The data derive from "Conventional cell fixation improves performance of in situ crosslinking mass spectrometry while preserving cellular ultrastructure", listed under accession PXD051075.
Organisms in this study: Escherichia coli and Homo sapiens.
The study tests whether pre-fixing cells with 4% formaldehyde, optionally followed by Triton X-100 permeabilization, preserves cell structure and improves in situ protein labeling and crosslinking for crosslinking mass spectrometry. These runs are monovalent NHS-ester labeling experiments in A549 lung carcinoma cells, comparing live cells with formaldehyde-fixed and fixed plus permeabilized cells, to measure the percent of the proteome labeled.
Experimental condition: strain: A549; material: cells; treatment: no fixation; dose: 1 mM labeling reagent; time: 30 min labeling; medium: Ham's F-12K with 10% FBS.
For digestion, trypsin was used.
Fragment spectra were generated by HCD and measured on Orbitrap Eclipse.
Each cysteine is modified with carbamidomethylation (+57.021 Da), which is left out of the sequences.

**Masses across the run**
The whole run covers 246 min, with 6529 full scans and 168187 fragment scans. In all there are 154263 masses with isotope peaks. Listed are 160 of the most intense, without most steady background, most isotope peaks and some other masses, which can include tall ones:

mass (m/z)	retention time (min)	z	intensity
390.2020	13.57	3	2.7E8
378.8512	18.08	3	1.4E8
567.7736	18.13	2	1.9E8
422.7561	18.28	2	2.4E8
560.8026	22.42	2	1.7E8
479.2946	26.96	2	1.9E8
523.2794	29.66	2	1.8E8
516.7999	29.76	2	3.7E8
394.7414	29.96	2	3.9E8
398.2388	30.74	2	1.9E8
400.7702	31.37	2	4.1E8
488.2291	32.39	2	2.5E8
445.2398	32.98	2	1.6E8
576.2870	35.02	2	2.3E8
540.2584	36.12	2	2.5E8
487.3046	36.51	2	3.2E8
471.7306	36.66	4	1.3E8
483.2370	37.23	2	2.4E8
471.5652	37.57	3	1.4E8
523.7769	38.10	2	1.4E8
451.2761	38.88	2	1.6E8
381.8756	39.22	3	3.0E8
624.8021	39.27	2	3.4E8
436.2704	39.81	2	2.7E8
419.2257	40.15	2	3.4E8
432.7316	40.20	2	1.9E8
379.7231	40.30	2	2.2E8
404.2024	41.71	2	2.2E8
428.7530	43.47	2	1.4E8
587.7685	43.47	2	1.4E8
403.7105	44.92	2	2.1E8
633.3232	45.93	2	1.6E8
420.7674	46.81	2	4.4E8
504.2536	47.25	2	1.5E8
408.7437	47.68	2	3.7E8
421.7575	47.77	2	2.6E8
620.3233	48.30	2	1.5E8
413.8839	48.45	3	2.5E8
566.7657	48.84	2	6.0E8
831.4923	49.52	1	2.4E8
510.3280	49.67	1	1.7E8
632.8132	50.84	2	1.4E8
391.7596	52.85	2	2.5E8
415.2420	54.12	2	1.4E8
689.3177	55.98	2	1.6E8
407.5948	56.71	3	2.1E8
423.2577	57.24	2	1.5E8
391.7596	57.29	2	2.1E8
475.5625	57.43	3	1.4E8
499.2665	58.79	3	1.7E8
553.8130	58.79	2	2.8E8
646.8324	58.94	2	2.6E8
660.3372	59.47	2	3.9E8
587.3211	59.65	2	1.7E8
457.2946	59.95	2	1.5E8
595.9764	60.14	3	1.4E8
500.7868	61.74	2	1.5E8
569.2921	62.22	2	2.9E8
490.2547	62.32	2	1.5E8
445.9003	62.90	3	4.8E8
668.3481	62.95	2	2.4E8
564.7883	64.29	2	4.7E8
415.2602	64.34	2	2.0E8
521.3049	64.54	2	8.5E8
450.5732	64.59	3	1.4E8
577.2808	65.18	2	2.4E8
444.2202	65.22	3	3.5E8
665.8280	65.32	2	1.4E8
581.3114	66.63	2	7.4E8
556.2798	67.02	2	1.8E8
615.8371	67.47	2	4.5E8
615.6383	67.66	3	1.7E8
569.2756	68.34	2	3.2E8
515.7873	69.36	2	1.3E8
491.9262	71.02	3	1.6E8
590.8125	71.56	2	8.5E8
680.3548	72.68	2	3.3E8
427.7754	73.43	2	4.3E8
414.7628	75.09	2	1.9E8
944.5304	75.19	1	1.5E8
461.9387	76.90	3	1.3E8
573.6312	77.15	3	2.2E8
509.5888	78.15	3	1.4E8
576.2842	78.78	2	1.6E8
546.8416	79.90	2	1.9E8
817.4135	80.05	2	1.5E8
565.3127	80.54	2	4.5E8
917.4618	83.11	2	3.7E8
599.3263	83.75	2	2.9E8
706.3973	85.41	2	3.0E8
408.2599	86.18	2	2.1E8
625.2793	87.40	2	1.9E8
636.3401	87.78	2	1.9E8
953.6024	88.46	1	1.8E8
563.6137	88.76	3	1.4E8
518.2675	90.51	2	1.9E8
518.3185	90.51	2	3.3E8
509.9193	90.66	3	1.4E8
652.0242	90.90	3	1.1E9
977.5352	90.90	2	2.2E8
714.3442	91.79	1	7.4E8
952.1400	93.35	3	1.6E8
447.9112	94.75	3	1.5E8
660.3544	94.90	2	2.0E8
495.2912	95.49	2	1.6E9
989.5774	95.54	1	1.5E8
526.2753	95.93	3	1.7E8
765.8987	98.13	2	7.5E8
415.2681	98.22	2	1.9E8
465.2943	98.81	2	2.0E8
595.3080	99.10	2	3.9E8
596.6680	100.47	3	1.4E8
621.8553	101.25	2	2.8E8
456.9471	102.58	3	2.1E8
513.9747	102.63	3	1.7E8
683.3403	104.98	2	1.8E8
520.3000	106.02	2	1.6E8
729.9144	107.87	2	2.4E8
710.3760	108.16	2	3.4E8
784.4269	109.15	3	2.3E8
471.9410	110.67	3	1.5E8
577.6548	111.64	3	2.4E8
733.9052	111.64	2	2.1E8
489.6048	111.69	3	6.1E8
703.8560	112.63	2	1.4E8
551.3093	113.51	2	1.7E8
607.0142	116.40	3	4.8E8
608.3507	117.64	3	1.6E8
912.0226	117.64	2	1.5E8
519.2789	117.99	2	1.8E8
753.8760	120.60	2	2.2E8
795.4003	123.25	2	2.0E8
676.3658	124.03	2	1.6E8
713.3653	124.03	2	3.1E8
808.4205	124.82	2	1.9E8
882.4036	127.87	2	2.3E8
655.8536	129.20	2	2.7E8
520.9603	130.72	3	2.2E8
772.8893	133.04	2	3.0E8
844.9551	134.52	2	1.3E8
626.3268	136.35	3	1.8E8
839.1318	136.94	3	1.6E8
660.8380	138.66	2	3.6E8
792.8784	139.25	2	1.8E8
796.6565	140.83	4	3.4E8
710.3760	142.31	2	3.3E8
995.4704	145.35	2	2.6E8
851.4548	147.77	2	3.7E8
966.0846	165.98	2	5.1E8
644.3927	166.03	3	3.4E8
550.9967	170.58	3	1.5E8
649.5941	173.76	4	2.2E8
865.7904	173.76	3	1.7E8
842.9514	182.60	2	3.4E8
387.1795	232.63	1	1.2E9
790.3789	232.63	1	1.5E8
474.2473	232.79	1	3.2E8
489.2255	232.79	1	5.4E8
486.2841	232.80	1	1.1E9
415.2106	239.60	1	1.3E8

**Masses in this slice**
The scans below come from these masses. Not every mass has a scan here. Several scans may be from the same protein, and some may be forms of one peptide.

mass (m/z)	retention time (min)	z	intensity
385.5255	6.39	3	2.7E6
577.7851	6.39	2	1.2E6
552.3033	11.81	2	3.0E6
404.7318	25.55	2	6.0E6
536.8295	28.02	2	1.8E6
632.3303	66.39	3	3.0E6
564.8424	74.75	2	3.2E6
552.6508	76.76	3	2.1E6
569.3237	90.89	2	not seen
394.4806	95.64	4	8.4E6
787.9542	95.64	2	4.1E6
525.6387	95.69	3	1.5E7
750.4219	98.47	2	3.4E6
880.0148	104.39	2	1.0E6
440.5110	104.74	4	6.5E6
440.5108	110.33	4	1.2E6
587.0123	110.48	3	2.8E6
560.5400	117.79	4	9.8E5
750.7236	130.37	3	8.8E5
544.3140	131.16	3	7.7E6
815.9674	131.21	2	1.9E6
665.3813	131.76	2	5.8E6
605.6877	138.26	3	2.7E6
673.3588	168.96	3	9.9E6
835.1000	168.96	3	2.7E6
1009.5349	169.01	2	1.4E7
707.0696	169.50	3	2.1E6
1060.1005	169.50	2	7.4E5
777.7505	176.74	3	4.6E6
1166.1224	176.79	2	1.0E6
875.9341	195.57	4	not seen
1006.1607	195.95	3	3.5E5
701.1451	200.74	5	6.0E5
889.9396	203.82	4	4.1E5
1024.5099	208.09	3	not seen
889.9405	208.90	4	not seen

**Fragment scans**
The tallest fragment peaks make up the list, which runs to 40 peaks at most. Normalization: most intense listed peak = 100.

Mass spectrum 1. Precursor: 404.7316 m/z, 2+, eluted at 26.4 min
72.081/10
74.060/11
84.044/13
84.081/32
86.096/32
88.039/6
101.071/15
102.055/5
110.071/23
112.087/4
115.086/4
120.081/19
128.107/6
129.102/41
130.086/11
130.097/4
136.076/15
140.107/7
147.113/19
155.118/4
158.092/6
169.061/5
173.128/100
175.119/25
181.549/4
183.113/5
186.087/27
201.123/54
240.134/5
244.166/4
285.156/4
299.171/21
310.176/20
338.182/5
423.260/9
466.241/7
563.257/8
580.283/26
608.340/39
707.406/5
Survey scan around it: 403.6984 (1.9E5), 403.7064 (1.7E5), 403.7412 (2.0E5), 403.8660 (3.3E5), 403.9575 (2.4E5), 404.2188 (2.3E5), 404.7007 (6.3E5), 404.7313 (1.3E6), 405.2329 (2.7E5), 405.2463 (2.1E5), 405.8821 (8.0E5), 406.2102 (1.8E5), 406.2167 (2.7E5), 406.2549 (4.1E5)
Proposed peptide: TVGQLYK [0.99]
Protein: Myosin-9 (MYH9, P35579) (or a close relative)
What each peak is: 72.081 (V immonium); 74.060 (a1); 84.044 (Q-17 immonium); 84.081 (K-17 immonium); 86.096 (L/I immonium); 101.071 (Q immonium); 129.102 (y1-18); 130.086 (y1-17); 136.076 (Y immonium); 147.113 (y1); 158.092 (int. GQ-28); 173.128 (a2); 183.113 (b2-18); 186.087 (int. GQ); 201.123 (b2); 240.134 (b3-18); 285.156 (int. VGQ); 299.171 (int. GQL); 310.176 (y2); 423.260 (y3); 608.340 (y5); 707.406 (y6)

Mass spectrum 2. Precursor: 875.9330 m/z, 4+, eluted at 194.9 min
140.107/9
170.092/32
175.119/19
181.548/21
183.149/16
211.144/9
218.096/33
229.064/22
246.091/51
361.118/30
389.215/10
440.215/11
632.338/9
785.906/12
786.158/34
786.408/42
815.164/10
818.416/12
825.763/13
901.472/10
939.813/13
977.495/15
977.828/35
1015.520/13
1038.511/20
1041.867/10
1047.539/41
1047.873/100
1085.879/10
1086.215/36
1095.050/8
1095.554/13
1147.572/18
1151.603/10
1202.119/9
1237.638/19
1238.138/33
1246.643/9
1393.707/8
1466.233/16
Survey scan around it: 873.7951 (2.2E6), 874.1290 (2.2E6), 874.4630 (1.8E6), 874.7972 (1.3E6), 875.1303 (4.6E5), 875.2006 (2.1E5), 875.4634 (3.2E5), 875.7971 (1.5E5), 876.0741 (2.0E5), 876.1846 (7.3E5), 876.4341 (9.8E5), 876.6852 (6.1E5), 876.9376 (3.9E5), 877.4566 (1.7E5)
Proposed peptide: NMDPLNDNIATLLHQSSDKFVSELWKDVDR [0.99]
Protein: Myosin-9 (MYH9, P35579)
What each peak is: 175.119 (y1); 183.149 (int. PL-28); 211.144 (int. PL); 218.096 (a2); 229.064 (b2-17); 246.091 (b2); 361.118 (b3); 389.215 (y3); 440.215 (int. DPLN); 632.338 (y5); 785.906 (y27^4); 786.158 (y27^4 13C); 786.408 (y27^4 13C2); 818.416 (y6); 977.495 (y25^3); 977.828 (y25^3 13C); 1038.511 (y17^2); 1047.539 (y27^3); 1047.873 (y27^3 13C); 1085.879 (y28^3); 1086.215 (y28^3 13C); 1095.050 (y18^2); 1095.554 (y18^2 13C); 1147.572 (y9); 1151.603 (y19^2); 1202.119 (y20^2); 1237.638 (y21^2); 1238.138 (y21^2 13C); 1246.643 (y10); 1393.707 (y11)

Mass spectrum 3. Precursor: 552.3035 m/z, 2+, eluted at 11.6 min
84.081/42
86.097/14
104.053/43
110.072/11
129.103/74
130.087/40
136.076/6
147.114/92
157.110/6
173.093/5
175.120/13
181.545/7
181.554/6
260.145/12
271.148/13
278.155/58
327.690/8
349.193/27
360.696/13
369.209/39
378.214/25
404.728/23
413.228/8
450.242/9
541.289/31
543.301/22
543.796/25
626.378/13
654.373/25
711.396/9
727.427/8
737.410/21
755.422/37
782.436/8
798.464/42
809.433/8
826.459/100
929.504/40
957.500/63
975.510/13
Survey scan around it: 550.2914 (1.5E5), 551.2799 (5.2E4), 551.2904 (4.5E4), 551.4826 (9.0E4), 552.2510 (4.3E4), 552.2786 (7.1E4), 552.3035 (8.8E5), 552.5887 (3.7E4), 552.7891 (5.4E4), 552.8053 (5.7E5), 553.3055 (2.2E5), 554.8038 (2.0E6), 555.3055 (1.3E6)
Proposed peptide: RQQQLTAMK [0.99]
Protein: Myosin-9 (MYH9, P35579) (or a close relative)
What each peak is: 84.081 (K-17 immonium); 86.097 (L/I immonium); 104.053 (M immonium); 129.103 (y1-18); 130.087 (y1-17); 147.114 (y1); 173.093 (int. TA); 260.145 (y2-18); 271.148 (b4^2); 278.155 (y2); 327.690 (b5^2); 349.193 (y3); 369.209 (b6-18^2); 378.214 (b6^2); 404.728 (b7-18^2); 413.228 (b3); 450.242 (y4); 541.289 (b4); 543.301 (precursor-18^2); 543.796 (precursor-17^2); 626.378 (a5); 654.373 (b5); 727.427 (a6); 737.410 (b6-18); 755.422 (b6); 798.464 (a7); 809.433 (b7-17); 826.459 (b7); 929.504 (a8); 957.500 (b8)

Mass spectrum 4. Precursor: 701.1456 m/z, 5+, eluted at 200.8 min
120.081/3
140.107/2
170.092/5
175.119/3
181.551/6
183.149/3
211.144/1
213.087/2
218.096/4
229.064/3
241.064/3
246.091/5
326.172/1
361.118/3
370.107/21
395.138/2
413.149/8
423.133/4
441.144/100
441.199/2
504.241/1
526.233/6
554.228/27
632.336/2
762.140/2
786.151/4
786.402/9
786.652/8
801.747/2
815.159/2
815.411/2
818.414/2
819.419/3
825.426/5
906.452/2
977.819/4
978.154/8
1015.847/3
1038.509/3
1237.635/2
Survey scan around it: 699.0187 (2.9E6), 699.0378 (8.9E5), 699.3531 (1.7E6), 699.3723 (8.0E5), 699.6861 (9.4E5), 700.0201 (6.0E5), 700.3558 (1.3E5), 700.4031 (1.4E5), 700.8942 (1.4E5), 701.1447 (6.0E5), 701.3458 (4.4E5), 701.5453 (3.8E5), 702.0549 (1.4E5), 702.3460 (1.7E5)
Proposed peptide: NMDPLNDN[+0.9840]IATLLHQSSDKFVSELWKDVDR [0.40]; else NMDPLN[+0.9840]DNIATLLHQSSDKFVSELWKDVDR [0.40]
The site of the modification is ambiguous.
Protein: Myosin-9 (MYH9, P35579), if the peptide is right
What each peak is under the best match: 120.081 (F immonium); 175.119 (y1); 183.149 (int. PL-28); 211.144 (int. PL); 213.087 (int. DP); 218.096 (a2); 229.064 (b2-17); 246.091 (b2); 326.172 (int. DPL); 361.118 (b3); 441.144 (b4-17); 504.241 (y4); 554.228 (b5-17); 632.336 (y5); 801.747 (y20^3); 818.414 (y6); 825.426 (y21^3); 977.819 (y25^3); 978.154 (y25^3 13C); 1038.509 (y17^2); 1237.635 (y21^2)

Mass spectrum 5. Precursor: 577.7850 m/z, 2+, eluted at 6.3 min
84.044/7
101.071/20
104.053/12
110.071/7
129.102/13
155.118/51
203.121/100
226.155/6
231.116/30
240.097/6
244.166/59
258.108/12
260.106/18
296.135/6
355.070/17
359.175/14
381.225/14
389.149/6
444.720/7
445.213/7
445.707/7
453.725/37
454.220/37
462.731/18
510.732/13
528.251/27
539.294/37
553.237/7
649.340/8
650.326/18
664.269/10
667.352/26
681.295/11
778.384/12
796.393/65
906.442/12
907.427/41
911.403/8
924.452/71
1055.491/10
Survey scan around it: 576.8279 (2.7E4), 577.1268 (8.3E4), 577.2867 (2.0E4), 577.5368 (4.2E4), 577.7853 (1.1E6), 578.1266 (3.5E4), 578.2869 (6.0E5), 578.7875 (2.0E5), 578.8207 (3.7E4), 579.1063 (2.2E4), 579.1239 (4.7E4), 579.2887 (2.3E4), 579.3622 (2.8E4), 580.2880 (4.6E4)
Proposed peptide: VMQEQGTHPK [0.99]
Protein: Myosin-9 (MYH9, P35579)
What each peak is: 84.044 (E-18 immonium); 101.071 (Q immonium); 104.053 (M immonium); 110.071 (H immonium); 129.102 (y1-18); 203.121 (a2); 226.155 (y2-18); 231.116 (b2); 240.097 (int. QE-18); 244.166 (y2); 258.108 (int. QE); 260.106 (int. MQ); 296.135 (int. GTH); 359.175 (b3); 381.225 (y3); 389.149 (int. MQE); 453.725 (y8-18^2); 454.220 (y8-17^2); 462.731 (y8^2); 528.251 (y9^2); 539.294 (y5); 649.340 (y6-18); 650.326 (y6-17); 667.352 (y6); 778.384 (y7-18); 796.393 (y7); 906.442 (y8-18); 907.427 (y8-17); 911.403 (b8); 924.452 (y8); 1055.491 (y9)

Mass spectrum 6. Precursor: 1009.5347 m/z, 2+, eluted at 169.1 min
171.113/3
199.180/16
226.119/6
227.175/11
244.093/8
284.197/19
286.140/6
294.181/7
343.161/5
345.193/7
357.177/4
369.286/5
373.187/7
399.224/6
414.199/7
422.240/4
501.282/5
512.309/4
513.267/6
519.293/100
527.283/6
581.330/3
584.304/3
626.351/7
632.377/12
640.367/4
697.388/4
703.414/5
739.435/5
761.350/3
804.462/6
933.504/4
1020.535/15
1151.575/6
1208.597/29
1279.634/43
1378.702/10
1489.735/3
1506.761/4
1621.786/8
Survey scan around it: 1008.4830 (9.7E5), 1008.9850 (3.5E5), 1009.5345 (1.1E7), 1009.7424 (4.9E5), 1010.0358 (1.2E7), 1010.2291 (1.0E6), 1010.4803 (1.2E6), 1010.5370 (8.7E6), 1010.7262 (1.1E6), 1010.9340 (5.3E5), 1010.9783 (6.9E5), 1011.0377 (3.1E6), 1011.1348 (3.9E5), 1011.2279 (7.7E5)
Proposed peptide: IIGLDQVAGMSETALPGAFK [0.99]
Protein: Myosin-9 (MYH9, P35579)
What each peak is: 171.113 (int. IG); 199.180 (a2); 226.119 (int. PGA); 227.175 (b2); 244.093 (int. DQ); 284.197 (b3); 286.140 (int. GLD); 294.181 (y2); 343.161 (int. DQV); 357.177 (int. LDQ); 373.187 (int. PGAF); 399.224 (int. IGLD); 414.199 (int. GLDQ); 422.240 (y4); 512.309 (b5); 519.293 (y5); 632.377 (y6); 640.367 (b6); 703.414 (y7); 739.435 (b7); 804.462 (y8); 933.504 (y9); 1020.535 (y10); 1151.575 (y11); 1208.597 (y12); 1279.634 (y13); 1378.702 (y14); 1489.735 (y15-17); 1506.761 (y15); 1621.786 (y16)

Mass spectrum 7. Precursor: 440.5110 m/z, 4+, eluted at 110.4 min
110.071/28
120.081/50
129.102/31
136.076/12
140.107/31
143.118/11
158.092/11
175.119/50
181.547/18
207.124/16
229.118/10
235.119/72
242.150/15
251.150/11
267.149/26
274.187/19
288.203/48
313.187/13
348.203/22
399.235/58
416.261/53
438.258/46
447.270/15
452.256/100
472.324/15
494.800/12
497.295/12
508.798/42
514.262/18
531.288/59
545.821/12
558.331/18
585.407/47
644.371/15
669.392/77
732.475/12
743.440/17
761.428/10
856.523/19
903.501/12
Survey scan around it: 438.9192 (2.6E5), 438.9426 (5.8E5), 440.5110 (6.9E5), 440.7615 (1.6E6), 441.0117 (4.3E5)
Proposed peptide: KAGK[+56.0262]LDPHLVLDQLR [0.55]; else K[+56.0262]AGKLDPHLVLDQLR [0.30]
The site of the modification is ambiguous.
Protein: Myosin-9 (MYH9, P35579)
What each peak is under the best match: 110.071 (H immonium); 120.081 (b3-18^2); 158.092 (y1-17); 175.119 (y1); 207.124 (int. PH-28); 229.118 (int. LD); 235.119 (int. PH); 242.150 (int. GK[+56.0262]); 251.150 (int. HL); 288.203 (y2); 313.187 (int. AGK[+56.0262]); 348.203 (int. PHL); 399.235 (y3-17); 416.261 (y3); 447.270 (int. PHLV); 452.256 (b8^2); 497.295 (y8^2); 508.798 (b9^2); 514.262 (y4-17); 531.288 (y4); 545.821 (y9^2); 558.331 (b10^2); 644.371 (y5); 669.392 (b6); 743.440 (y6); 856.523 (y7); 903.501 (b8)

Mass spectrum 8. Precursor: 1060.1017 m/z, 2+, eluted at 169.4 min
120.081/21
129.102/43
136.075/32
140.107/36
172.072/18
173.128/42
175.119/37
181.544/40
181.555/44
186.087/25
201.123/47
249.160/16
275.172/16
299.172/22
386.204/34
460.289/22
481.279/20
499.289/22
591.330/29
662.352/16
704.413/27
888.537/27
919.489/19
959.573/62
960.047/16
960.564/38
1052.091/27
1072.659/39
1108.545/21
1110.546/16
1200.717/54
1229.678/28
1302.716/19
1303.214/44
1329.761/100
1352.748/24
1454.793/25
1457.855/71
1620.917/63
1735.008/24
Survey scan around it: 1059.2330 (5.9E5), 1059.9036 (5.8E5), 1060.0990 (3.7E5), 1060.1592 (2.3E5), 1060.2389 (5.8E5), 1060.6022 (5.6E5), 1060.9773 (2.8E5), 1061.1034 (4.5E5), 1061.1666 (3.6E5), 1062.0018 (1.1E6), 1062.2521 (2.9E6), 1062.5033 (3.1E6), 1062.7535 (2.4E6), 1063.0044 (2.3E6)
Against scan 1, the neutral mass is about 1310.74 Da heavier. Shared peaks include scan 1's b2. Moved by the same mass: scan 1's y1 to 1457.855 (y12 here), y2 to 1620.917 (y13 here).
Proposed peptide: TVGQLYKEQLAK[+56.0262]LMATLR [0.90]
Protein: Myosin-9 (MYH9, P35579)
What each peak is: 136.075 (Y immonium); 173.128 (a2); 175.119 (y1); 186.087 (int. GQ); 201.123 (b2); 299.172 (int. GQL); 386.204 (b4); 460.289 (y4); 481.279 (b5-18); 499.289 (b5); 591.330 (y5); 662.352 (b6); 704.413 (y6); 888.537 (y7); 919.489 (b8); 959.573 (y8); 960.047 (y16^2); 1072.659 (y9); 1200.717 (y10); 1329.761 (y11); 1457.855 (y12); 1620.917 (y13)

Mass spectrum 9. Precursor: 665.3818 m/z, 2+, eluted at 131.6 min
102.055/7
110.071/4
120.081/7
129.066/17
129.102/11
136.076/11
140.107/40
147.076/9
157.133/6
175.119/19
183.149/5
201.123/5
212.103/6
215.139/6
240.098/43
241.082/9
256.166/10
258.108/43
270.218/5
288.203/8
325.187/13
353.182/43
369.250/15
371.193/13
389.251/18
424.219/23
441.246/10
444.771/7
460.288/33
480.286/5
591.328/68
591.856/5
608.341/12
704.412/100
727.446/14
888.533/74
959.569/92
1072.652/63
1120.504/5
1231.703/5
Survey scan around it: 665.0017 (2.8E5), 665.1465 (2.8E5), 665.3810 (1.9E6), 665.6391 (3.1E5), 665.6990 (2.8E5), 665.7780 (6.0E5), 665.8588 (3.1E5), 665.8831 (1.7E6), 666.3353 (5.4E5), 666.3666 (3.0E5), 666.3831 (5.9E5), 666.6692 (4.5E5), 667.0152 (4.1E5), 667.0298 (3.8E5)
Relative to scan 8, this peptide measures about 789.44 Da lighter. Shared peaks include scan 8's y1, y4, y5, y6, y7, y8 and y9.
Proposed peptide: EQLAK[+56.0262]LMATLR [0.90]
Protein: Myosin-9 (MYH9, P35579)
What each peak is: 102.055 (a1); 175.119 (y1); 215.139 (int. TL); 240.098 (b2-18); 241.082 (b2-17); 256.166 (int. AK[+56.0262]); 258.108 (b2); 288.203 (y2); 353.182 (b3-18); 369.250 (int. LAK[+56.0262]); 371.193 (b3); 389.251 (y3); 424.219 (b4-18); 444.771 (y7^2); 460.288 (y4); 480.286 (y8^2); 591.328 (y5); 591.856 (y10-18^2); 608.341 (b5-18); 704.412 (y6); 888.533 (y7); 959.569 (y8); 1072.652 (y9)

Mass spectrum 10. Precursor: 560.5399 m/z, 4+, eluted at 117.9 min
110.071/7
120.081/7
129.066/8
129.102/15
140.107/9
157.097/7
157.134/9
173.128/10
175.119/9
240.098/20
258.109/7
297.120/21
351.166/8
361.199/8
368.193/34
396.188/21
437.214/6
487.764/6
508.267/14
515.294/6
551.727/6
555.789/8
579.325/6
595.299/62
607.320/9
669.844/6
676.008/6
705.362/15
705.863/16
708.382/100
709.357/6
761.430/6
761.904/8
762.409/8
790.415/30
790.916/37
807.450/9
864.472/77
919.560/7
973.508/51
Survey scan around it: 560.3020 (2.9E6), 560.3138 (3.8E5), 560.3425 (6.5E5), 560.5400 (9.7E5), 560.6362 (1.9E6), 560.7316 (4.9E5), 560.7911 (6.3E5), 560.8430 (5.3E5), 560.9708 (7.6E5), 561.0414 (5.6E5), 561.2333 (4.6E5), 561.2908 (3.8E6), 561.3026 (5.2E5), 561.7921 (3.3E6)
Proposed peptide: unidentified

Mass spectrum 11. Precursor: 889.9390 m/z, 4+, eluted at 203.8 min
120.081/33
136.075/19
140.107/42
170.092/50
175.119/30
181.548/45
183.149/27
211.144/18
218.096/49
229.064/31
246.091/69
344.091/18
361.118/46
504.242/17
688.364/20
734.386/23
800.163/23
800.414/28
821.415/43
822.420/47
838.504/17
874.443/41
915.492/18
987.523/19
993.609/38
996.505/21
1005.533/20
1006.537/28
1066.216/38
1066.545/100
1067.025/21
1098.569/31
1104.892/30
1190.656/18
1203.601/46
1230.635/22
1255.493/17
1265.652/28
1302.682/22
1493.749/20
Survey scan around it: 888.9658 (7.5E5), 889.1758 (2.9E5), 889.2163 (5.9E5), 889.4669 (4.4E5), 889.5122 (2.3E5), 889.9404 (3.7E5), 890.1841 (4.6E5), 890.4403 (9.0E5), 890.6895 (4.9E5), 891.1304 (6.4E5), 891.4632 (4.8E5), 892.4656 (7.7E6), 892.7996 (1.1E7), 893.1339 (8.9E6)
Proposed peptide: NMDPLNDNIATLLHQSSDKFVSELWK[+56.0262]DVDR [0.40]
Protein: Myosin-9 (MYH9, P35579), if the peptide is right
What each peak is: 120.081 (F immonium); 175.119 (y1); 183.149 (int. PL-28); 211.144 (int. PL); 218.096 (a2); 229.064 (b2-17); 246.091 (b2); 344.091 (b3-17); 361.118 (b3); 504.242 (y4); 688.364 (y5); 874.443 (y6); 987.523 (y7); 1066.216 (y27^3); 1066.545 (y27^3 13C); 1098.569 (y8-18); 1203.601 (y9); 1265.652 (y21^2); 1493.749 (y25^2)

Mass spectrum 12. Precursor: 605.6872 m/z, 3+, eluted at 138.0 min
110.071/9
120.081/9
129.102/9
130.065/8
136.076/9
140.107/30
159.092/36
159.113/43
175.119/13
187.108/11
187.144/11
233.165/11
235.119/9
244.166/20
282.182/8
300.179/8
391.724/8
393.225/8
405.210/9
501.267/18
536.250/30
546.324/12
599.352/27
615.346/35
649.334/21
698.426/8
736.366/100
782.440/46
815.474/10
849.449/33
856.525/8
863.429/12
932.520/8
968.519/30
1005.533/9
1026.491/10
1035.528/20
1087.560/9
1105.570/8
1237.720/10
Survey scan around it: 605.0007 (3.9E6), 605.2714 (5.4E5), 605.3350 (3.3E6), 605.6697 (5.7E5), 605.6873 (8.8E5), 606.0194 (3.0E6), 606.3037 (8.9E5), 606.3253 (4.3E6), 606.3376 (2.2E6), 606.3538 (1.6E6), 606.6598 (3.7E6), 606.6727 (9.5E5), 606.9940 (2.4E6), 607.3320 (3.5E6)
Proposed peptide: unassigned

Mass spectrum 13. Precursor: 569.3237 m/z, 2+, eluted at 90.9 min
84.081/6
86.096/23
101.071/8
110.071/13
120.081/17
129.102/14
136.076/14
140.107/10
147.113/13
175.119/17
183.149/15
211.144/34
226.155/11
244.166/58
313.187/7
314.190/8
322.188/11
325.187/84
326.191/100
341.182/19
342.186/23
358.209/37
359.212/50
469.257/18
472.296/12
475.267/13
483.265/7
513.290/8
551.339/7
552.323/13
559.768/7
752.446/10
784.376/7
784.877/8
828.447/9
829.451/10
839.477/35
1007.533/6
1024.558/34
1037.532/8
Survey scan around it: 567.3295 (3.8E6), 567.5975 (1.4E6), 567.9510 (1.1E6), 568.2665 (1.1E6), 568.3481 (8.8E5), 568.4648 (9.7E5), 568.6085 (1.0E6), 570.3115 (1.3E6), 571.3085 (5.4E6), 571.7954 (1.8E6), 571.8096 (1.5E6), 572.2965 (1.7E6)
Proposed peptide: IGQSK[+56.0262]VFFR [0.90]
Protein: Myosin-9 (MYH9, P35579)
What each peak is: 86.096 (L/I immonium); 101.071 (Q immonium); 120.081 (F immonium); 175.119 (y1); 322.188 (y2); 469.257 (y3); 475.267 (y7-18^2); 752.446 (y5); 839.477 (y6); 1007.533 (y8-17); 1024.558 (y8)

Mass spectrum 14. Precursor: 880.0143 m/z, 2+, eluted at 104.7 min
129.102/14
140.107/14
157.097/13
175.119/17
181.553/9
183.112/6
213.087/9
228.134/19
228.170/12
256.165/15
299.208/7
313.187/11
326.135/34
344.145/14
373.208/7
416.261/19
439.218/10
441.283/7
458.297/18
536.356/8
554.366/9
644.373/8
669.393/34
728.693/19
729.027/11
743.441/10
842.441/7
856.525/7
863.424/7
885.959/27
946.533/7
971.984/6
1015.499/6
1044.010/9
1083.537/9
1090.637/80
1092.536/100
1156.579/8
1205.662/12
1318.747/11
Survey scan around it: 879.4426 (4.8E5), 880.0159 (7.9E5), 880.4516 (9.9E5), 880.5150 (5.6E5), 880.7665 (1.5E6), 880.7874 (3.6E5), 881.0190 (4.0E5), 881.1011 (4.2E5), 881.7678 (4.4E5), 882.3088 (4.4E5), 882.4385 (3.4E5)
Proposed peptide: K[+56.0262]AGKLDPHLVLDQLR [0.80]; else KAGK[+56.0262]LDPHLVLDQLR [0.05]
The site of the modification is ambiguous.
Protein: Myosin-9 (MYH9, P35579)
What each peak is under the best match: 175.119 (y1); 213.087 (int. DP); 228.170 (a2); 256.165 (b2); 299.208 (int. GKL); 313.187 (b3); 416.261 (y3); 441.283 (b4); 536.356 (b5-18); 554.366 (b5); 644.373 (y5); 669.393 (b6); 743.441 (y6); 856.525 (y7); 1090.637 (y9); 1205.662 (y10); 1318.747 (y11)

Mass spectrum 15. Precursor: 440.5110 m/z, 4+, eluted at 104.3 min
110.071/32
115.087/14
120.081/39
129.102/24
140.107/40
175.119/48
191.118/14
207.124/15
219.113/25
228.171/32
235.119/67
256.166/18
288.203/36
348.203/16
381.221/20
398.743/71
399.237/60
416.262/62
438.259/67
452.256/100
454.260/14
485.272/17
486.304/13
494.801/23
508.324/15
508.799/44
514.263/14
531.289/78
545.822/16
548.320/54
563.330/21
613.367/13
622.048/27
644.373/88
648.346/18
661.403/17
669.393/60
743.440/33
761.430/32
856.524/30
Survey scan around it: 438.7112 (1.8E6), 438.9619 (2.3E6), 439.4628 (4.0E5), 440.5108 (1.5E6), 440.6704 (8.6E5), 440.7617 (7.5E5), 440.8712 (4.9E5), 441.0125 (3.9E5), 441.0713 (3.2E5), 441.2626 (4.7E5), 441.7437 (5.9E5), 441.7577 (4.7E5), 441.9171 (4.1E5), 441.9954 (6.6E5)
Proposed peptide: K[+56.0262]AGKLDPHLVLDQLR [0.50]; else KAGK[+56.0262]LDPHLVLDQLR [0.35]
The site of the modification is ambiguous.
Protein: Myosin-9 (MYH9, P35579)
What each peak is under the best match: 110.071 (H immonium); 175.119 (y1); 207.124 (int. PH-28); 228.171 (a2); 235.119 (int. PH); 256.166 (b2); 288.203 (y2); 348.203 (int. PHL); 399.237 (y3-17); 416.262 (y3); 452.256 (b8^2); 508.799 (b9^2); 514.263 (y4-17); 531.289 (y4); 545.822 (y9^2); 644.373 (y5); 669.393 (b6); 743.440 (y6); 856.524 (y7)

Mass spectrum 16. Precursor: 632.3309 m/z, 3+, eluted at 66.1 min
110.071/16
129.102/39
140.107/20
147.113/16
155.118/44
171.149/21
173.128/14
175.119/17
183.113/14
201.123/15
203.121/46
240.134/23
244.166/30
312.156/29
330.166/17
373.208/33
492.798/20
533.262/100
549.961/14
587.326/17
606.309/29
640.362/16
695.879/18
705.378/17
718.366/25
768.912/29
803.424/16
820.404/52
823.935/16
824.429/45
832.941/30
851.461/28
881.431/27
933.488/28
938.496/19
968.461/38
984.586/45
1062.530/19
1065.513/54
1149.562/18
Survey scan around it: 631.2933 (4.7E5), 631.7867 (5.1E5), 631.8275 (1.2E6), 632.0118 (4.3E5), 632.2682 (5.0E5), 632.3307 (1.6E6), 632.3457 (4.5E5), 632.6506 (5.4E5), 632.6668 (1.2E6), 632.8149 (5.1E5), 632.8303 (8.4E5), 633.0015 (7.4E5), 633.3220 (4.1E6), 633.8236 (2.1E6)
Proposed peptide: VMQEQGTHPK[+56.0262]FQK[+56.0262]PK [0.35]
Protein: Myosin-9 (MYH9, P35579), if the peptide is right
What each peak is: 110.071 (H immonium); 129.102 (y1-18); 147.113 (y1); 203.121 (a2); 244.166 (y2); 492.798 (y7^2); 640.362 (y10^2); 695.879 (y11-17^2); 768.912 (y12^2); 823.935 (y13-18^2); 824.429 (y13-17^2); 832.941 (y13^2); 984.586 (y7)

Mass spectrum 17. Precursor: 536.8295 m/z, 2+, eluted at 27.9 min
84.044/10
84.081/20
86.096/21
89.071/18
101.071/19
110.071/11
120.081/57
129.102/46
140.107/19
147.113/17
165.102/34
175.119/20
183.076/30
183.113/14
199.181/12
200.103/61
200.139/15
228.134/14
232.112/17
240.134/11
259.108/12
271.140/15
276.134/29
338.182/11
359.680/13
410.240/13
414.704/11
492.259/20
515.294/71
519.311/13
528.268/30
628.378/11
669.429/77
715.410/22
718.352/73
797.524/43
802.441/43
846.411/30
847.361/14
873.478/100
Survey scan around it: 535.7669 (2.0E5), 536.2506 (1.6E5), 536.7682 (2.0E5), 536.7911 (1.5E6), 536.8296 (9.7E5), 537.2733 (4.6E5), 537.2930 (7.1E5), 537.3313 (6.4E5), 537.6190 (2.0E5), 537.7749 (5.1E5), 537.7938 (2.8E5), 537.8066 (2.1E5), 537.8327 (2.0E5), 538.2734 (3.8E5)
Proposed peptide: FQKPK[+56.0262]QLK [0.35]
Protein: Myosin-9 (MYH9, P35579) (or a close relative), if the peptide is right
What each peak is: 84.044 (Q-17 immonium); 84.081 (K-17 immonium); 86.096 (L/I immonium); 101.071 (Q immonium); 120.081 (F immonium); 129.102 (y1-18); 147.113 (y1); 259.108 (b2-17); 276.134 (b2); 410.240 (int. PK[+56.0262]Q); 669.429 (y5); 797.524 (y6)

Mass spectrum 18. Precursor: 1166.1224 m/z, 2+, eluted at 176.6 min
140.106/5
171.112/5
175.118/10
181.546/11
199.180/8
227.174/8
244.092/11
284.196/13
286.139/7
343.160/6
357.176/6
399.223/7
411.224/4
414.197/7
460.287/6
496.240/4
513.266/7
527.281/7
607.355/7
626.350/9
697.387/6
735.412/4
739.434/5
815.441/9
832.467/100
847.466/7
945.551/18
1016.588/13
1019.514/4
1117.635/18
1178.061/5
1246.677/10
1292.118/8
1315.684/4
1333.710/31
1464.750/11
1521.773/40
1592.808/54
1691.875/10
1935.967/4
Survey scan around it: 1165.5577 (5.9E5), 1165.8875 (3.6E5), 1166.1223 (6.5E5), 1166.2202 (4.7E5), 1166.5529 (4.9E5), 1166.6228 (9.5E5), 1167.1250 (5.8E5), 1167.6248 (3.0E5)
Relative to scan 6, this peptide measures about 313.18 Da heavier. Shared peaks include scan 6's b2, b3 and b7. Moved by the same mass: that scan's y2 to 607.355 (y4 here), y4 to 735.412 (y6 here), y5 to 832.467 (y7 here), y6 to 945.551 (y8 here), y7 to 1016.588 (y9 here).
Proposed peptide: IIGLDQVAGMSETALPGAFK[+56.0262]TR [0.90]
Protein: Myosin-9 (MYH9, P35579)
What each peak is: 171.112 (int. IG); 175.118 (y1); 199.180 (a2); 227.174 (b2); 244.092 (int. DQ); 284.196 (b3); 286.139 (int. GLD); 343.160 (int. DQV); 357.176 (int. LDQ); 399.223 (int. IGLD); 414.197 (int. GLDQ); 460.287 (y3); 607.355 (y4); 735.412 (y6); 739.434 (b7); 815.441 (y7-17); 832.467 (y7); 945.551 (y8); 1016.588 (y9); 1117.635 (y10); 1246.677 (y11); 1333.710 (y12); 1464.750 (y13); 1521.773 (y14); 1592.808 (y15); 1691.875 (y16)

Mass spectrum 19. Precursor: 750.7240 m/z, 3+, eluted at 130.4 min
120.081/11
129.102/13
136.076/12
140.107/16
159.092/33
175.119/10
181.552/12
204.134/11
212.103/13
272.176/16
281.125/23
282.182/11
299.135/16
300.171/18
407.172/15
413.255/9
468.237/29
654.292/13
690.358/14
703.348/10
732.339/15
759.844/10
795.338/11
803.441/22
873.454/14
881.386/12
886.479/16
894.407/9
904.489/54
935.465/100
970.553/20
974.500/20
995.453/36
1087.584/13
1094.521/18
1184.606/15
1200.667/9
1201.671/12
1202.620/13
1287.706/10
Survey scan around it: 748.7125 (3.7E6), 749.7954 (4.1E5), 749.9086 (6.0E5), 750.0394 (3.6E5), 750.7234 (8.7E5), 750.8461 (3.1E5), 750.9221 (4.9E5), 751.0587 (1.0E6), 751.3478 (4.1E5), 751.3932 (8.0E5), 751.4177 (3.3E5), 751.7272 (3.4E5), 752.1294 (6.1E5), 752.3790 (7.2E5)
Proposed peptide: QRYEILTPNSIPK[+56.0262]GFMDGK [0.40]
Protein: Myosin-9 (MYH9, P35579), if the peptide is right
What each peak is: 120.081 (F immonium); 129.102 (y1-18); 136.076 (Y immonium); 204.134 (y2); 212.103 (int. PN); 282.182 (int. PK[+56.0262]); 299.135 (y5^2); 468.237 (y8^2); 654.292 (y6); 690.358 (b5); 732.339 (int. PK[+56.0262]GFMD); 803.441 (b6); 886.479 (b7-18); 904.489 (b7); 935.465 (y8); 974.500 (y17-18^2); 1184.606 (b10-18); 1202.620 (b10)

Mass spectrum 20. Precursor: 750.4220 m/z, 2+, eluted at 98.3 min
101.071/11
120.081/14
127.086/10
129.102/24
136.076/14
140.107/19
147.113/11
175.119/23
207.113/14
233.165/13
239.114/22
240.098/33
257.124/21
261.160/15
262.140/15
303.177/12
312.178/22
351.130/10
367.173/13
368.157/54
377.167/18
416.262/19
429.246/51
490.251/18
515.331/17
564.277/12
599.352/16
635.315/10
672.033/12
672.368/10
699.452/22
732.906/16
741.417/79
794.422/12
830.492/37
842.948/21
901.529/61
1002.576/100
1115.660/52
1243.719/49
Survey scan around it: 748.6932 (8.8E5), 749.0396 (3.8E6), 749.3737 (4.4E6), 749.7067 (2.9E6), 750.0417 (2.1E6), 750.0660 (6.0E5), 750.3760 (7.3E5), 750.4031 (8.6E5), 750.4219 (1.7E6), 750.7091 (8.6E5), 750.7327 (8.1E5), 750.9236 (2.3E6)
Proposed peptide: QQQLTAMK[+56.0262]VIQR [0.45]; else QQQLTAMK[+56.0262]VLQR [0.45]
The sequence fits with Ile and with Leu.
Protein: Myosin-9 (MYH9, P35579) (or a close relative)
What each peak is under the best match: 101.071 (a1); 175.119 (y1); 239.114 (b2-18); 240.098 (b2-17); 257.124 (b2); 303.177 (y2); 367.173 (b3-18); 368.157 (b3-17); 416.262 (y3); 515.331 (y4); 699.452 (y5); 741.417 (precursor-18^2); 830.492 (y6); 901.529 (y7); 1002.576 (y8); 1115.660 (y9); 1243.719 (y10)

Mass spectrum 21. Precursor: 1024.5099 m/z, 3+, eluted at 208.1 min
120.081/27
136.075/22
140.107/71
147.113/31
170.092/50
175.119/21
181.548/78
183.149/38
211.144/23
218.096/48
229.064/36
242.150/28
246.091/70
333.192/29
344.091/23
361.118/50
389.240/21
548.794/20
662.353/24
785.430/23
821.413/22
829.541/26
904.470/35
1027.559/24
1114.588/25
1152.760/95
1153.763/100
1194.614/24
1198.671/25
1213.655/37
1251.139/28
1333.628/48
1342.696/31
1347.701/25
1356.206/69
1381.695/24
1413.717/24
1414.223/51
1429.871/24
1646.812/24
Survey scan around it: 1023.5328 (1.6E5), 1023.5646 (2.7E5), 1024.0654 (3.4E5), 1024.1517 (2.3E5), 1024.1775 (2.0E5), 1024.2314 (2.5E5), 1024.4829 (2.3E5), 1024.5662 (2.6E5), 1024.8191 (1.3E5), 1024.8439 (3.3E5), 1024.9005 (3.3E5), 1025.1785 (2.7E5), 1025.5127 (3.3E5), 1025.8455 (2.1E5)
Proposed peptide: NMDPLNDNIATLLHQSSDK[+56.0262]FVSELWK [0.30]
Protein: Myosin-9 (MYH9, P35579), if the peptide is right
What each peak is: 120.081 (F immonium); 147.113 (y1); 218.096 (a2); 229.064 (b2-17); 246.091 (b2); 333.192 (y2); 344.091 (b3-17); 361.118 (b3); 662.353 (y5); 904.470 (y23^3); 1251.139 (y21^2); 1347.701 (y23-17^2); 1356.206 (y23^2); 1381.695 (y11); 1413.717 (y24^2); 1414.223 (y24^2 13C); 1646.812 (y13)

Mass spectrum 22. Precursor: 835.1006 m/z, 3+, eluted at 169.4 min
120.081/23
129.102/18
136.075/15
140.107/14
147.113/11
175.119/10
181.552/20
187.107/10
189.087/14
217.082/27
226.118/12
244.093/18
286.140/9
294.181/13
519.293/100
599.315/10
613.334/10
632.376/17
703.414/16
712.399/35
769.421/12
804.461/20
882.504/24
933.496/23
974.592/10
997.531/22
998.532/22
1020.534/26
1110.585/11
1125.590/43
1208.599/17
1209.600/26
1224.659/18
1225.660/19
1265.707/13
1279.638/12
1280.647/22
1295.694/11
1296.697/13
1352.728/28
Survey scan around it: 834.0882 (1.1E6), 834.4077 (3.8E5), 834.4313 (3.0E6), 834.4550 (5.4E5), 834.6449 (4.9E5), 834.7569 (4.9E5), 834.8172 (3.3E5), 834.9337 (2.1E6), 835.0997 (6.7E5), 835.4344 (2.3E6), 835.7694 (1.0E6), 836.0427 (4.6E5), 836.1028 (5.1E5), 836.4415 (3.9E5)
Relative to scan 6, the neutral mass is about 485.23 Da heavier. Recurring here: that scan's y5, y6, y7, y8, y9, y10, y12 and y13. Shifted by that mass: that scan's b2 to 712.399 (b6 here), b3 to 769.421 (b7 here), b5 to 997.531 (b9 here), b6 to 1125.590 (b10 here), b7 to 1224.659 (b11 here).
Proposed peptide: DVDRIIGLDQVAGMSETALPGAFK [0.99]
Protein: Myosin-9 (MYH9, P35579)
What each peak is: 120.081 (F immonium); 129.102 (y1-18); 147.113 (y1); 187.107 (a2); 189.087 (int. SE-28); 217.082 (int. SE); 226.118 (int. PGA); 244.093 (int. DQ); 286.140 (int. GLD); 294.181 (y2); 519.293 (y5); 599.315 (b5); 632.376 (y6); 703.414 (y7); 712.399 (b6); 769.421 (b7); 804.461 (y8); 882.504 (b8); 933.496 (y9); 997.531 (b9); 998.532 (b9 13C); 1020.534 (y10); 1125.590 (b10); 1208.599 (y12); 1224.659 (b11); 1225.660 (b11 13C); 1279.638 (y13); 1295.694 (b12); 1296.697 (b12 13C); 1352.728 (b13)

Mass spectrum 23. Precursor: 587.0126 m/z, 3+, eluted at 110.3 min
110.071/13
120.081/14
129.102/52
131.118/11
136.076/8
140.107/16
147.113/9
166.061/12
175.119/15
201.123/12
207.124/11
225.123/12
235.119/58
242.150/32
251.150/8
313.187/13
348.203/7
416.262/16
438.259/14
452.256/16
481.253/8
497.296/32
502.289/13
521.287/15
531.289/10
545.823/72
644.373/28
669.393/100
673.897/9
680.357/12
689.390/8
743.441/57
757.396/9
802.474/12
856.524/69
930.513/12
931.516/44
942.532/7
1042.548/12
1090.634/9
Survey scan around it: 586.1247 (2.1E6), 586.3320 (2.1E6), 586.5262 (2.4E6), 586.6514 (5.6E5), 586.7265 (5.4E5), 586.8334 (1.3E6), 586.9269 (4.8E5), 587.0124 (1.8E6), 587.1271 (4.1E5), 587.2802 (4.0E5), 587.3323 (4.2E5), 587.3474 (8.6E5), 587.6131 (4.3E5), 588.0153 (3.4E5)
Proposed peptide: KAGK[+56.0262]LDPHLVLDQLR [0.40]; else K[+56.0262]AGKLDPHLVLDQLR [0.40]
The site of the modification is ambiguous.
Protein: Myosin-9 (MYH9, P35579), if the peptide is right
What each peak is under the best match: 110.071 (H immonium); 120.081 (b3-18^2); 175.119 (y1); 207.124 (int. PH-28); 235.119 (int. PH); 242.150 (int. GK[+56.0262]); 251.150 (int. HL); 313.187 (int. AGK[+56.0262]); 348.203 (int. PHL); 416.262 (y3); 452.256 (b8^2); 497.296 (y8^2); 531.289 (y4); 545.823 (y9^2); 644.373 (y5); 669.393 (b6); 743.441 (y6); 856.524 (y7); 1090.634 (y9)

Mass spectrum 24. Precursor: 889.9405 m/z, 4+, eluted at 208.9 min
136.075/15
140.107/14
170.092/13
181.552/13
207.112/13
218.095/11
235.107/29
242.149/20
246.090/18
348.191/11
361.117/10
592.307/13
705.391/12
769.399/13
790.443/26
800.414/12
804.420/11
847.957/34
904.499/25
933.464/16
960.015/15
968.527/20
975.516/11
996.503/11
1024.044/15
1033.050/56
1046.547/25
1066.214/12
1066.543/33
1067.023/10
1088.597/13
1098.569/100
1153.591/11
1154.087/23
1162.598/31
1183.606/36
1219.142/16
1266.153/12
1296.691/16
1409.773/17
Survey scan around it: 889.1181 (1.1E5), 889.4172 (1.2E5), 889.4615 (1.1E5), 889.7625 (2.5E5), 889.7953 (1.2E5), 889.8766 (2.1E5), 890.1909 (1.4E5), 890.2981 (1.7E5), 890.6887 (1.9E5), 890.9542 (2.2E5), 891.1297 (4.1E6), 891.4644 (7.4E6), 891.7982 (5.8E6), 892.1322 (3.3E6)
Proposed peptide: no peptide assigned

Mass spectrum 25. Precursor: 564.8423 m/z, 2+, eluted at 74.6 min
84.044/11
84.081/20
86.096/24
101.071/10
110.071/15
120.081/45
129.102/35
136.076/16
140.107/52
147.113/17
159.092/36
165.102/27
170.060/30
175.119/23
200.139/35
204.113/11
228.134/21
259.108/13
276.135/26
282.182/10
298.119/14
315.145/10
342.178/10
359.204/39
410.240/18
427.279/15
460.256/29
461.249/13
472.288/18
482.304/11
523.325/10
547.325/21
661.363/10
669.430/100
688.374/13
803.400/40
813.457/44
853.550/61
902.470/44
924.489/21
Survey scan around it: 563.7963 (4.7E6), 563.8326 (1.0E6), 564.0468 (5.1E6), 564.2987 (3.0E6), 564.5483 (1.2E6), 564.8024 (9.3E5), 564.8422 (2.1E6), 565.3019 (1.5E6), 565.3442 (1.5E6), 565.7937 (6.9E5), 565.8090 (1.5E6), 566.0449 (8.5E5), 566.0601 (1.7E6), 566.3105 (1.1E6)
Proposed peptide: FQK[+56.0262]PK[+56.0262]QLK [0.40]
Protein: Myosin-9 (MYH9, P35579) (or a close relative), if the peptide is right
What each peak is: 84.044 (Q-17 immonium); 84.081 (K-17 immonium); 86.096 (L/I immonium); 101.071 (Q immonium); 120.081 (F immonium); 129.102 (y1-18); 147.113 (y1); 259.108 (b2-17); 276.135 (b2); 410.240 (int. QK[+56.0262]P); 427.279 (y6^2); 460.256 (b3); 523.325 (int. PK[+56.0262]QL); 669.430 (y5); 853.550 (y6)

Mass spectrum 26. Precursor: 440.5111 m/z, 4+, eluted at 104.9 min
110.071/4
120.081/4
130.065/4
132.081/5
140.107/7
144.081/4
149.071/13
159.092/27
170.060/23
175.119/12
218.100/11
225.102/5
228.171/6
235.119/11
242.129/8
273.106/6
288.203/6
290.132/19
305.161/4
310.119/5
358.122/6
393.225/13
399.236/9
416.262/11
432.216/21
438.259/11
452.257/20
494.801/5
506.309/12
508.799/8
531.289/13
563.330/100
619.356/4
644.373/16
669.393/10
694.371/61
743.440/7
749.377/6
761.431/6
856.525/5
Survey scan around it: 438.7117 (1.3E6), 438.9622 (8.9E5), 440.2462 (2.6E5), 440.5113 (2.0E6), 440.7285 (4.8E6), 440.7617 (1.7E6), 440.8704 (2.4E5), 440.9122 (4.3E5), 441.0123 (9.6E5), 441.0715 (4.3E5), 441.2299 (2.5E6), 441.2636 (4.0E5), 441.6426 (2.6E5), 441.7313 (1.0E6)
Proposed peptide: K[+56.0262]AGKLDPHLVLDQLR [0.65]; else [+56.0262]-KAGKLDPHLVLDQLR [0.15]; else KAGK[+56.0262]LDPHLVLDQLR [0.10]
The site of the modification is ambiguous.
Protein: Myosin-9 (MYH9, P35579)
What each peak is under the best match: 110.071 (H immonium); 175.119 (y1); 228.171 (a2); 288.203 (y2); 399.236 (y3-17); 416.262 (y3); 452.257 (b8^2); 508.799 (b9^2); 531.289 (y4); 644.373 (y5); 669.393 (b6); 743.440 (y6); 856.525 (y7)

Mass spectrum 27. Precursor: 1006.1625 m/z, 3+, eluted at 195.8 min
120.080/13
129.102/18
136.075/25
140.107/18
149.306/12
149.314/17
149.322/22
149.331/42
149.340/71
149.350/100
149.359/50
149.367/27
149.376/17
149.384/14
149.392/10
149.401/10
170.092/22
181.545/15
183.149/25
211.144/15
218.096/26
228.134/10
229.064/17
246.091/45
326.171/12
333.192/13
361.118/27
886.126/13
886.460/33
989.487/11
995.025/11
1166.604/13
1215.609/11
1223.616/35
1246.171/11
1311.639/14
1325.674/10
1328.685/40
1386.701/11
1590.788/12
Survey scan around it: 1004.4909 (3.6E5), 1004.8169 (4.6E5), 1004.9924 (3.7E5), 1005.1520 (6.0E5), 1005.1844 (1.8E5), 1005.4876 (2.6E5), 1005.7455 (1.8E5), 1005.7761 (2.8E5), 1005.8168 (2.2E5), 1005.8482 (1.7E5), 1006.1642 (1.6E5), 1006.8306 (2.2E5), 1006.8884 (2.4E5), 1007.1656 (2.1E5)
Against scan 2, the neutral mass is about 484.24 Da lighter. Shared peaks include that scan's b2 and b3. Shifted by that mass, divided by the ion's charge: scan 2's y27^3 to 886.126 (y23^3 here).
Proposed peptide: NMDPLNDN[+0.9840]IATLLHQSSDKFVSELWK [0.65]; else NMDPLN[+0.9840]DNIATLLHQSSDKFVSELWK [0.20]
The site of the modification is ambiguous.
Protein: Myosin-9 (MYH9, P35579)
What each peak is under the best match: 120.080 (F immonium); 129.102 (y1-18); 218.096 (a2); 229.064 (b2-17); 246.091 (b2); 326.171 (int. DPL); 333.192 (y2); 361.118 (b3); 886.126 (y23^3); 886.460 (y23^3 13C); 995.025 (y17^2); 1166.604 (y20^2); 1223.616 (y21^2); 1325.674 (y11); 1328.685 (y23^2); 1590.788 (y13)

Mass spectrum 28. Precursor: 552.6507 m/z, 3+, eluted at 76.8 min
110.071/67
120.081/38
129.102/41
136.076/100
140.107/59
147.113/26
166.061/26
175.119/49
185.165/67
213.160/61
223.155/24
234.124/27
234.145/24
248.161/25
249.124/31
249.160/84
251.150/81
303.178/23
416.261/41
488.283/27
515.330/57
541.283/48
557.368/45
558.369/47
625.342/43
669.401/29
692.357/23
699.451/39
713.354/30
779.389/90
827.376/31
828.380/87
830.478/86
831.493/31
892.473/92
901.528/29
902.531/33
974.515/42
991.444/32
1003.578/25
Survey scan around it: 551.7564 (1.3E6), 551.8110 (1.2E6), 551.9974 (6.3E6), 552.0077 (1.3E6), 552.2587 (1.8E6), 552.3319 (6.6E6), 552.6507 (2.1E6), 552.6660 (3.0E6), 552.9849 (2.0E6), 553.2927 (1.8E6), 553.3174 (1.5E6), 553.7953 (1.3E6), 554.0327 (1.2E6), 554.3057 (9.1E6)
Proposed peptide: RQQQLTAMK[+56.0262]VIQR [0.45]; else RQQQLTAMK[+56.0262]VLQR [0.45]
The sequence fits with Ile and with Leu.
Protein: Myosin-9 (MYH9, P35579) (or a close relative)
What each peak is under the best match: 175.119 (y1); 303.178 (y2); 416.261 (y3); 515.330 (y4); 541.283 (b4); 699.451 (y5); 901.528 (y7); 902.531 (y7 13C)

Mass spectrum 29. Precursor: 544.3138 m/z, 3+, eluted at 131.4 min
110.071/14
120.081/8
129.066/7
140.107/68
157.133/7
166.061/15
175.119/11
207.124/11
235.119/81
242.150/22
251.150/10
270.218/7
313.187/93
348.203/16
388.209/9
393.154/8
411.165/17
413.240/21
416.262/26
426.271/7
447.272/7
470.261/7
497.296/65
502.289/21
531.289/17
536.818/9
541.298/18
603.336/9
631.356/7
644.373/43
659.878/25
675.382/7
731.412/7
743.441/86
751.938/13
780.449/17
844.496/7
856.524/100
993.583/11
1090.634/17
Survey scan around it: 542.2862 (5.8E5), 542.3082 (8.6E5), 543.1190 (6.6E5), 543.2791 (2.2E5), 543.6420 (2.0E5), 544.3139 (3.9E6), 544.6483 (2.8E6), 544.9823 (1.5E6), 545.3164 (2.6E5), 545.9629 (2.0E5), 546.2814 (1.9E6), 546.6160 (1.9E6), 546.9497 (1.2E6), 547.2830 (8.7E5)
Proposed peptide: AGK[+56.0262]LDPHLVLDQLR [0.90]
Protein: Myosin-9 (MYH9, P35579) (or a close relative)
What each peak is: 110.071 (H immonium); 129.066 (b2); 175.119 (y1); 207.124 (int. PH-28); 235.119 (int. PH); 242.150 (int. GK[+56.0262]); 251.150 (int. HL); 313.187 (b3); 348.203 (int. PHL); 388.209 (b7^2); 413.240 (int. K[+56.0262]LD); 416.262 (y3); 426.271 (b4); 447.272 (int. PHLV); 470.261 (int. GK[+56.0262]LD); 497.296 (y8^2); 531.289 (y4); 536.818 (y9-18^2); 541.298 (b5); 603.336 (y10^2); 644.373 (y5); 659.878 (y11^2); 675.382 (int. PHLVLD); 743.441 (y6); 751.938 (y12^2); 780.449 (y13^2); 856.524 (y7); 993.583 (y8); 1090.634 (y9)

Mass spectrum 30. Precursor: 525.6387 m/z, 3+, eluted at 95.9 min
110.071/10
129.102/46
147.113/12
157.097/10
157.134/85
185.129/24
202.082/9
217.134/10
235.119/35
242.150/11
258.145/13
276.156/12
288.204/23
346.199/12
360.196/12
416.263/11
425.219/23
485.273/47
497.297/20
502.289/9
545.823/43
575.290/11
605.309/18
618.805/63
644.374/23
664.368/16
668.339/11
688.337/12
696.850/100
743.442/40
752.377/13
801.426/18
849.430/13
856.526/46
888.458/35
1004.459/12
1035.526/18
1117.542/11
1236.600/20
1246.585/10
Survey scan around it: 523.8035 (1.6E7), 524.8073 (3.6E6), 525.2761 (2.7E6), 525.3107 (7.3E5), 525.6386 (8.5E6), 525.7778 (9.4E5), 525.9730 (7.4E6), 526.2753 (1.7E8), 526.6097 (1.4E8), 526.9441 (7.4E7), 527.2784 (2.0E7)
Relative to scan 29, this peptide measures about 56.03 Da lighter. Recurring here: scan 29's y3, y5, y6, y7 and y8^2. Moved by the same mass, divided by the ion's charge: that scan's b5 to 485.273, b7^2 to 360.196.
Proposed peptide: AGKLDPHLVLDQLR [0.99]
Protein: Myosin-9 (MYH9, P35579) (or a close relative)
What each peak is: 110.071 (H immonium); 288.204 (y2); 360.196 (b7^2); 416.263 (y3); 485.273 (b5); 497.297 (y8^2); 545.823 (y9^2); 644.374 (y5); 743.442 (y6); 856.526 (y7)
Apparently also in the isolation window: ALGVSNFSHFQIEK/3 at m/z 526.28, with 147.113 (y1); 185.129 (b2); 242.150 (b3); 276.156 (y2); 664.368 (y5); 801.426 (y6); 888.458 (y7); 1035.526 (y8); 1236.600 (y10)

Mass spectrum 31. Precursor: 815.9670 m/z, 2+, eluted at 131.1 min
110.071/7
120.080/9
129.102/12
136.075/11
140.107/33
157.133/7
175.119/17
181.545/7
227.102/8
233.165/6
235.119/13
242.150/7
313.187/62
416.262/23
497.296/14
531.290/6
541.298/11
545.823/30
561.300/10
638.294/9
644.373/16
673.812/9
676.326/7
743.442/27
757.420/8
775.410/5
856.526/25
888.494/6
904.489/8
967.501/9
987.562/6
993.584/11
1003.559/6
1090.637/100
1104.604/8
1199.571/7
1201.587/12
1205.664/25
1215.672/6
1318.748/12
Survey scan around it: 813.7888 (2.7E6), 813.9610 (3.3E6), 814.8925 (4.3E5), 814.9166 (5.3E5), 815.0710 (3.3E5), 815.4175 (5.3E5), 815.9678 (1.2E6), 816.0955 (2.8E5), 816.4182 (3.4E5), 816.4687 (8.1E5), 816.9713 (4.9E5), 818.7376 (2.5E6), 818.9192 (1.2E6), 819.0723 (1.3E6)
The same neutral mass as scan 29, in a different charge state and at about the same time. The peaks in common include that scan's y3, y4, y5, y6, y7, y8, y8^2 and y9.
Proposed peptide: AGK[+56.0262]LDPHLVLDQLR [0.90]
Protein: Myosin-9 (MYH9, P35579) (or a close relative)
What each peak is: 110.071 (H immonium); 175.119 (y1); 235.119 (int. PH); 242.150 (int. GK[+56.0262]); 313.187 (b3); 416.262 (y3); 497.296 (y8^2); 531.290 (y4); 541.298 (b5); 545.823 (y9^2); 644.373 (y5); 743.442 (y6); 775.410 (b7); 856.526 (y7); 888.494 (b8); 987.562 (b9); 993.584 (y8); 1090.637 (y9); 1205.664 (y10); 1215.672 (b11); 1318.748 (y11)

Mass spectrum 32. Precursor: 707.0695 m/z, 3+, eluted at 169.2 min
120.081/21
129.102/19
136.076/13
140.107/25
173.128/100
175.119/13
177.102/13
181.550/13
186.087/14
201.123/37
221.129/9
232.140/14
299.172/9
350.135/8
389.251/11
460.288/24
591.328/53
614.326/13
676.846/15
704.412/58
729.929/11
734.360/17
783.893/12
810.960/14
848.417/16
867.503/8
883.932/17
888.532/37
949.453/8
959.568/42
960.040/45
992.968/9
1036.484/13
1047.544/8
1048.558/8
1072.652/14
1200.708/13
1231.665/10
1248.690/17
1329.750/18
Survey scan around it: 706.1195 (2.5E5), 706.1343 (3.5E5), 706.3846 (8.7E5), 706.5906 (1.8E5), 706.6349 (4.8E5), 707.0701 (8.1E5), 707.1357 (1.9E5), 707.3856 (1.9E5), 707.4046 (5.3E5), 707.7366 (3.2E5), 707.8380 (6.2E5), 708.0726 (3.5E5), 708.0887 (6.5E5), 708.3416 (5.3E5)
Same neutral mass as scan 8, at another charge and at about the same time. Recurring here: scan 8's y5, y6, y7, y8, y9, y10, y11 and y16^2.
Proposed peptide: TVGQLYKEQLAK[+56.0262]LMATLR [0.90]
Protein: Myosin-9 (MYH9, P35579)
What each peak is: 136.076 (Y immonium); 173.128 (a2); 175.119 (y1); 186.087 (int. GQ); 201.123 (b2); 299.172 (int. GQL); 389.251 (y3); 460.288 (y4); 591.328 (y5); 704.412 (y6); 810.960 (y13^2); 867.503 (y14^2); 888.532 (y7); 959.568 (y8); 960.040 (y16^2); 1047.544 (b9); 1072.652 (y9); 1200.708 (y10); 1231.665 (b11); 1329.750 (y11)

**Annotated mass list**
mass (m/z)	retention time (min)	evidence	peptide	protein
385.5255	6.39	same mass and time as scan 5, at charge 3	VMQEQGTHPK	MYH9
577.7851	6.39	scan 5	VMQEQGTHPK	MYH9
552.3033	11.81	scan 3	RQQQLTAMK	MYH9 (or a close relative)
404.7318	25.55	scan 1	TVGQLYK	MYH9 (or a close relative)
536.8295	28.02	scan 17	FQKPK[+56.0262]QLK (only a guess)	MYH9 (or a close relative), if the peptide is right
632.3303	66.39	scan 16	VMQEQGTHPK[+56.0262]FQK[+56.0262]PK (only a guess)	MYH9, if the peptide is right
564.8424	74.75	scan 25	FQK[+56.0262]PK[+56.0262]QLK (only a guess)	MYH9 (or a close relative), if the peptide is right
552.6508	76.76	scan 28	RQQQLTAMK[+56.0262]VIQR (I or L uncertain)	MYH9 (or a close relative)
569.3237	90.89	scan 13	IGQSK[+56.0262]VFFR	MYH9
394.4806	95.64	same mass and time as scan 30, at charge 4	AGKLDPHLVLDQLR	MYH9 (or a close relative)
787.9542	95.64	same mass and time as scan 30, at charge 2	AGKLDPHLVLDQLR	MYH9 (or a close relative)
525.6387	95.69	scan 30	AGKLDPHLVLDQLR	MYH9 (or a close relative)
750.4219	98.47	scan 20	QQQLTAMK[+56.0262]VIQR (I or L uncertain)	MYH9 (or a close relative)
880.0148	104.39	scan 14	K[+56.0262]AGKLDPHLVLDQLR (site uncertain)	MYH9
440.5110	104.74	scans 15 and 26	K[+56.0262]AGKLDPHLVLDQLR (site uncertain)	MYH9
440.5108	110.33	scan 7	KAGK[+56.0262]LDPHLVLDQLR (site uncertain)	MYH9
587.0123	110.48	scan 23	KAGK[+56.0262]LDPHLVLDQLR (only a guess)	MYH9, if the peptide is right
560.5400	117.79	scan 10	unknown	-
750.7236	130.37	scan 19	QRYEILTPNSIPK[+56.0262]GFMDGK (only a guess)	MYH9, if the peptide is right
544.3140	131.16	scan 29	AGK[+56.0262]LDPHLVLDQLR	MYH9 (or a close relative)
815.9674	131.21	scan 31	AGK[+56.0262]LDPHLVLDQLR	MYH9 (or a close relative)
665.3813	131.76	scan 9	EQLAK[+56.0262]LMATLR	MYH9
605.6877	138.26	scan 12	unknown	-
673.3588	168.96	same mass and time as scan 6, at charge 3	IIGLDQVAGMSETALPGAFK	MYH9
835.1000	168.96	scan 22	DVDRIIGLDQVAGMSETALPGAFK	MYH9
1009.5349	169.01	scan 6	IIGLDQVAGMSETALPGAFK	MYH9
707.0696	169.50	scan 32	TVGQLYKEQLAK[+56.0262]LMATLR	MYH9
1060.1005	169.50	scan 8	TVGQLYKEQLAK[+56.0262]LMATLR	MYH9
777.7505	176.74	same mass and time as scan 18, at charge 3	IIGLDQVAGMSETALPGAFK[+56.0262]TR	MYH9
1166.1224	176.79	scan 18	IIGLDQVAGMSETALPGAFK[+56.0262]TR	MYH9
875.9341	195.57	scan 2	NMDPLNDNIATLLHQSSDKFVSELWKDVDR	MYH9
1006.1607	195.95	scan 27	NMDPLNDN[+0.9840]IATLLHQSSDKFVSELWK (site uncertain)	MYH9
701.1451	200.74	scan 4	NMDPLNDN[+0.9840]IATLLHQSSDKFVSELWKDVDR (only a guess)	MYH9, if the peptide is right
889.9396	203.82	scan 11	NMDPLNDNIATLLHQSSDKFVSELWK[+56.0262]DVDR (only a guess)	MYH9, if the peptide is right
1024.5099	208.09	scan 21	NMDPLNDNIATLLHQSSDK[+56.0262]FVSELWK (only a guess)	MYH9, if the peptide is right
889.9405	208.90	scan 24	unknown	-

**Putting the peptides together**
- Scans 1, 2, 3, 5, 6, 7, 8, 9, 13, 14, 15, 18, 20, 22, 26, 27, 28, 29, 30, 31 and 32: 15 peptides of Myosin-9 (MYH9, P35579). These scans cover residues 546-555, 588-639, 645-662, 679-693, 756-764 and 802-814 of its 1960 residues. 5 of the peptides could also come from a close relative. Scans 4, 11, 16, 17, 19, 21, 23 and 25 may belong here too.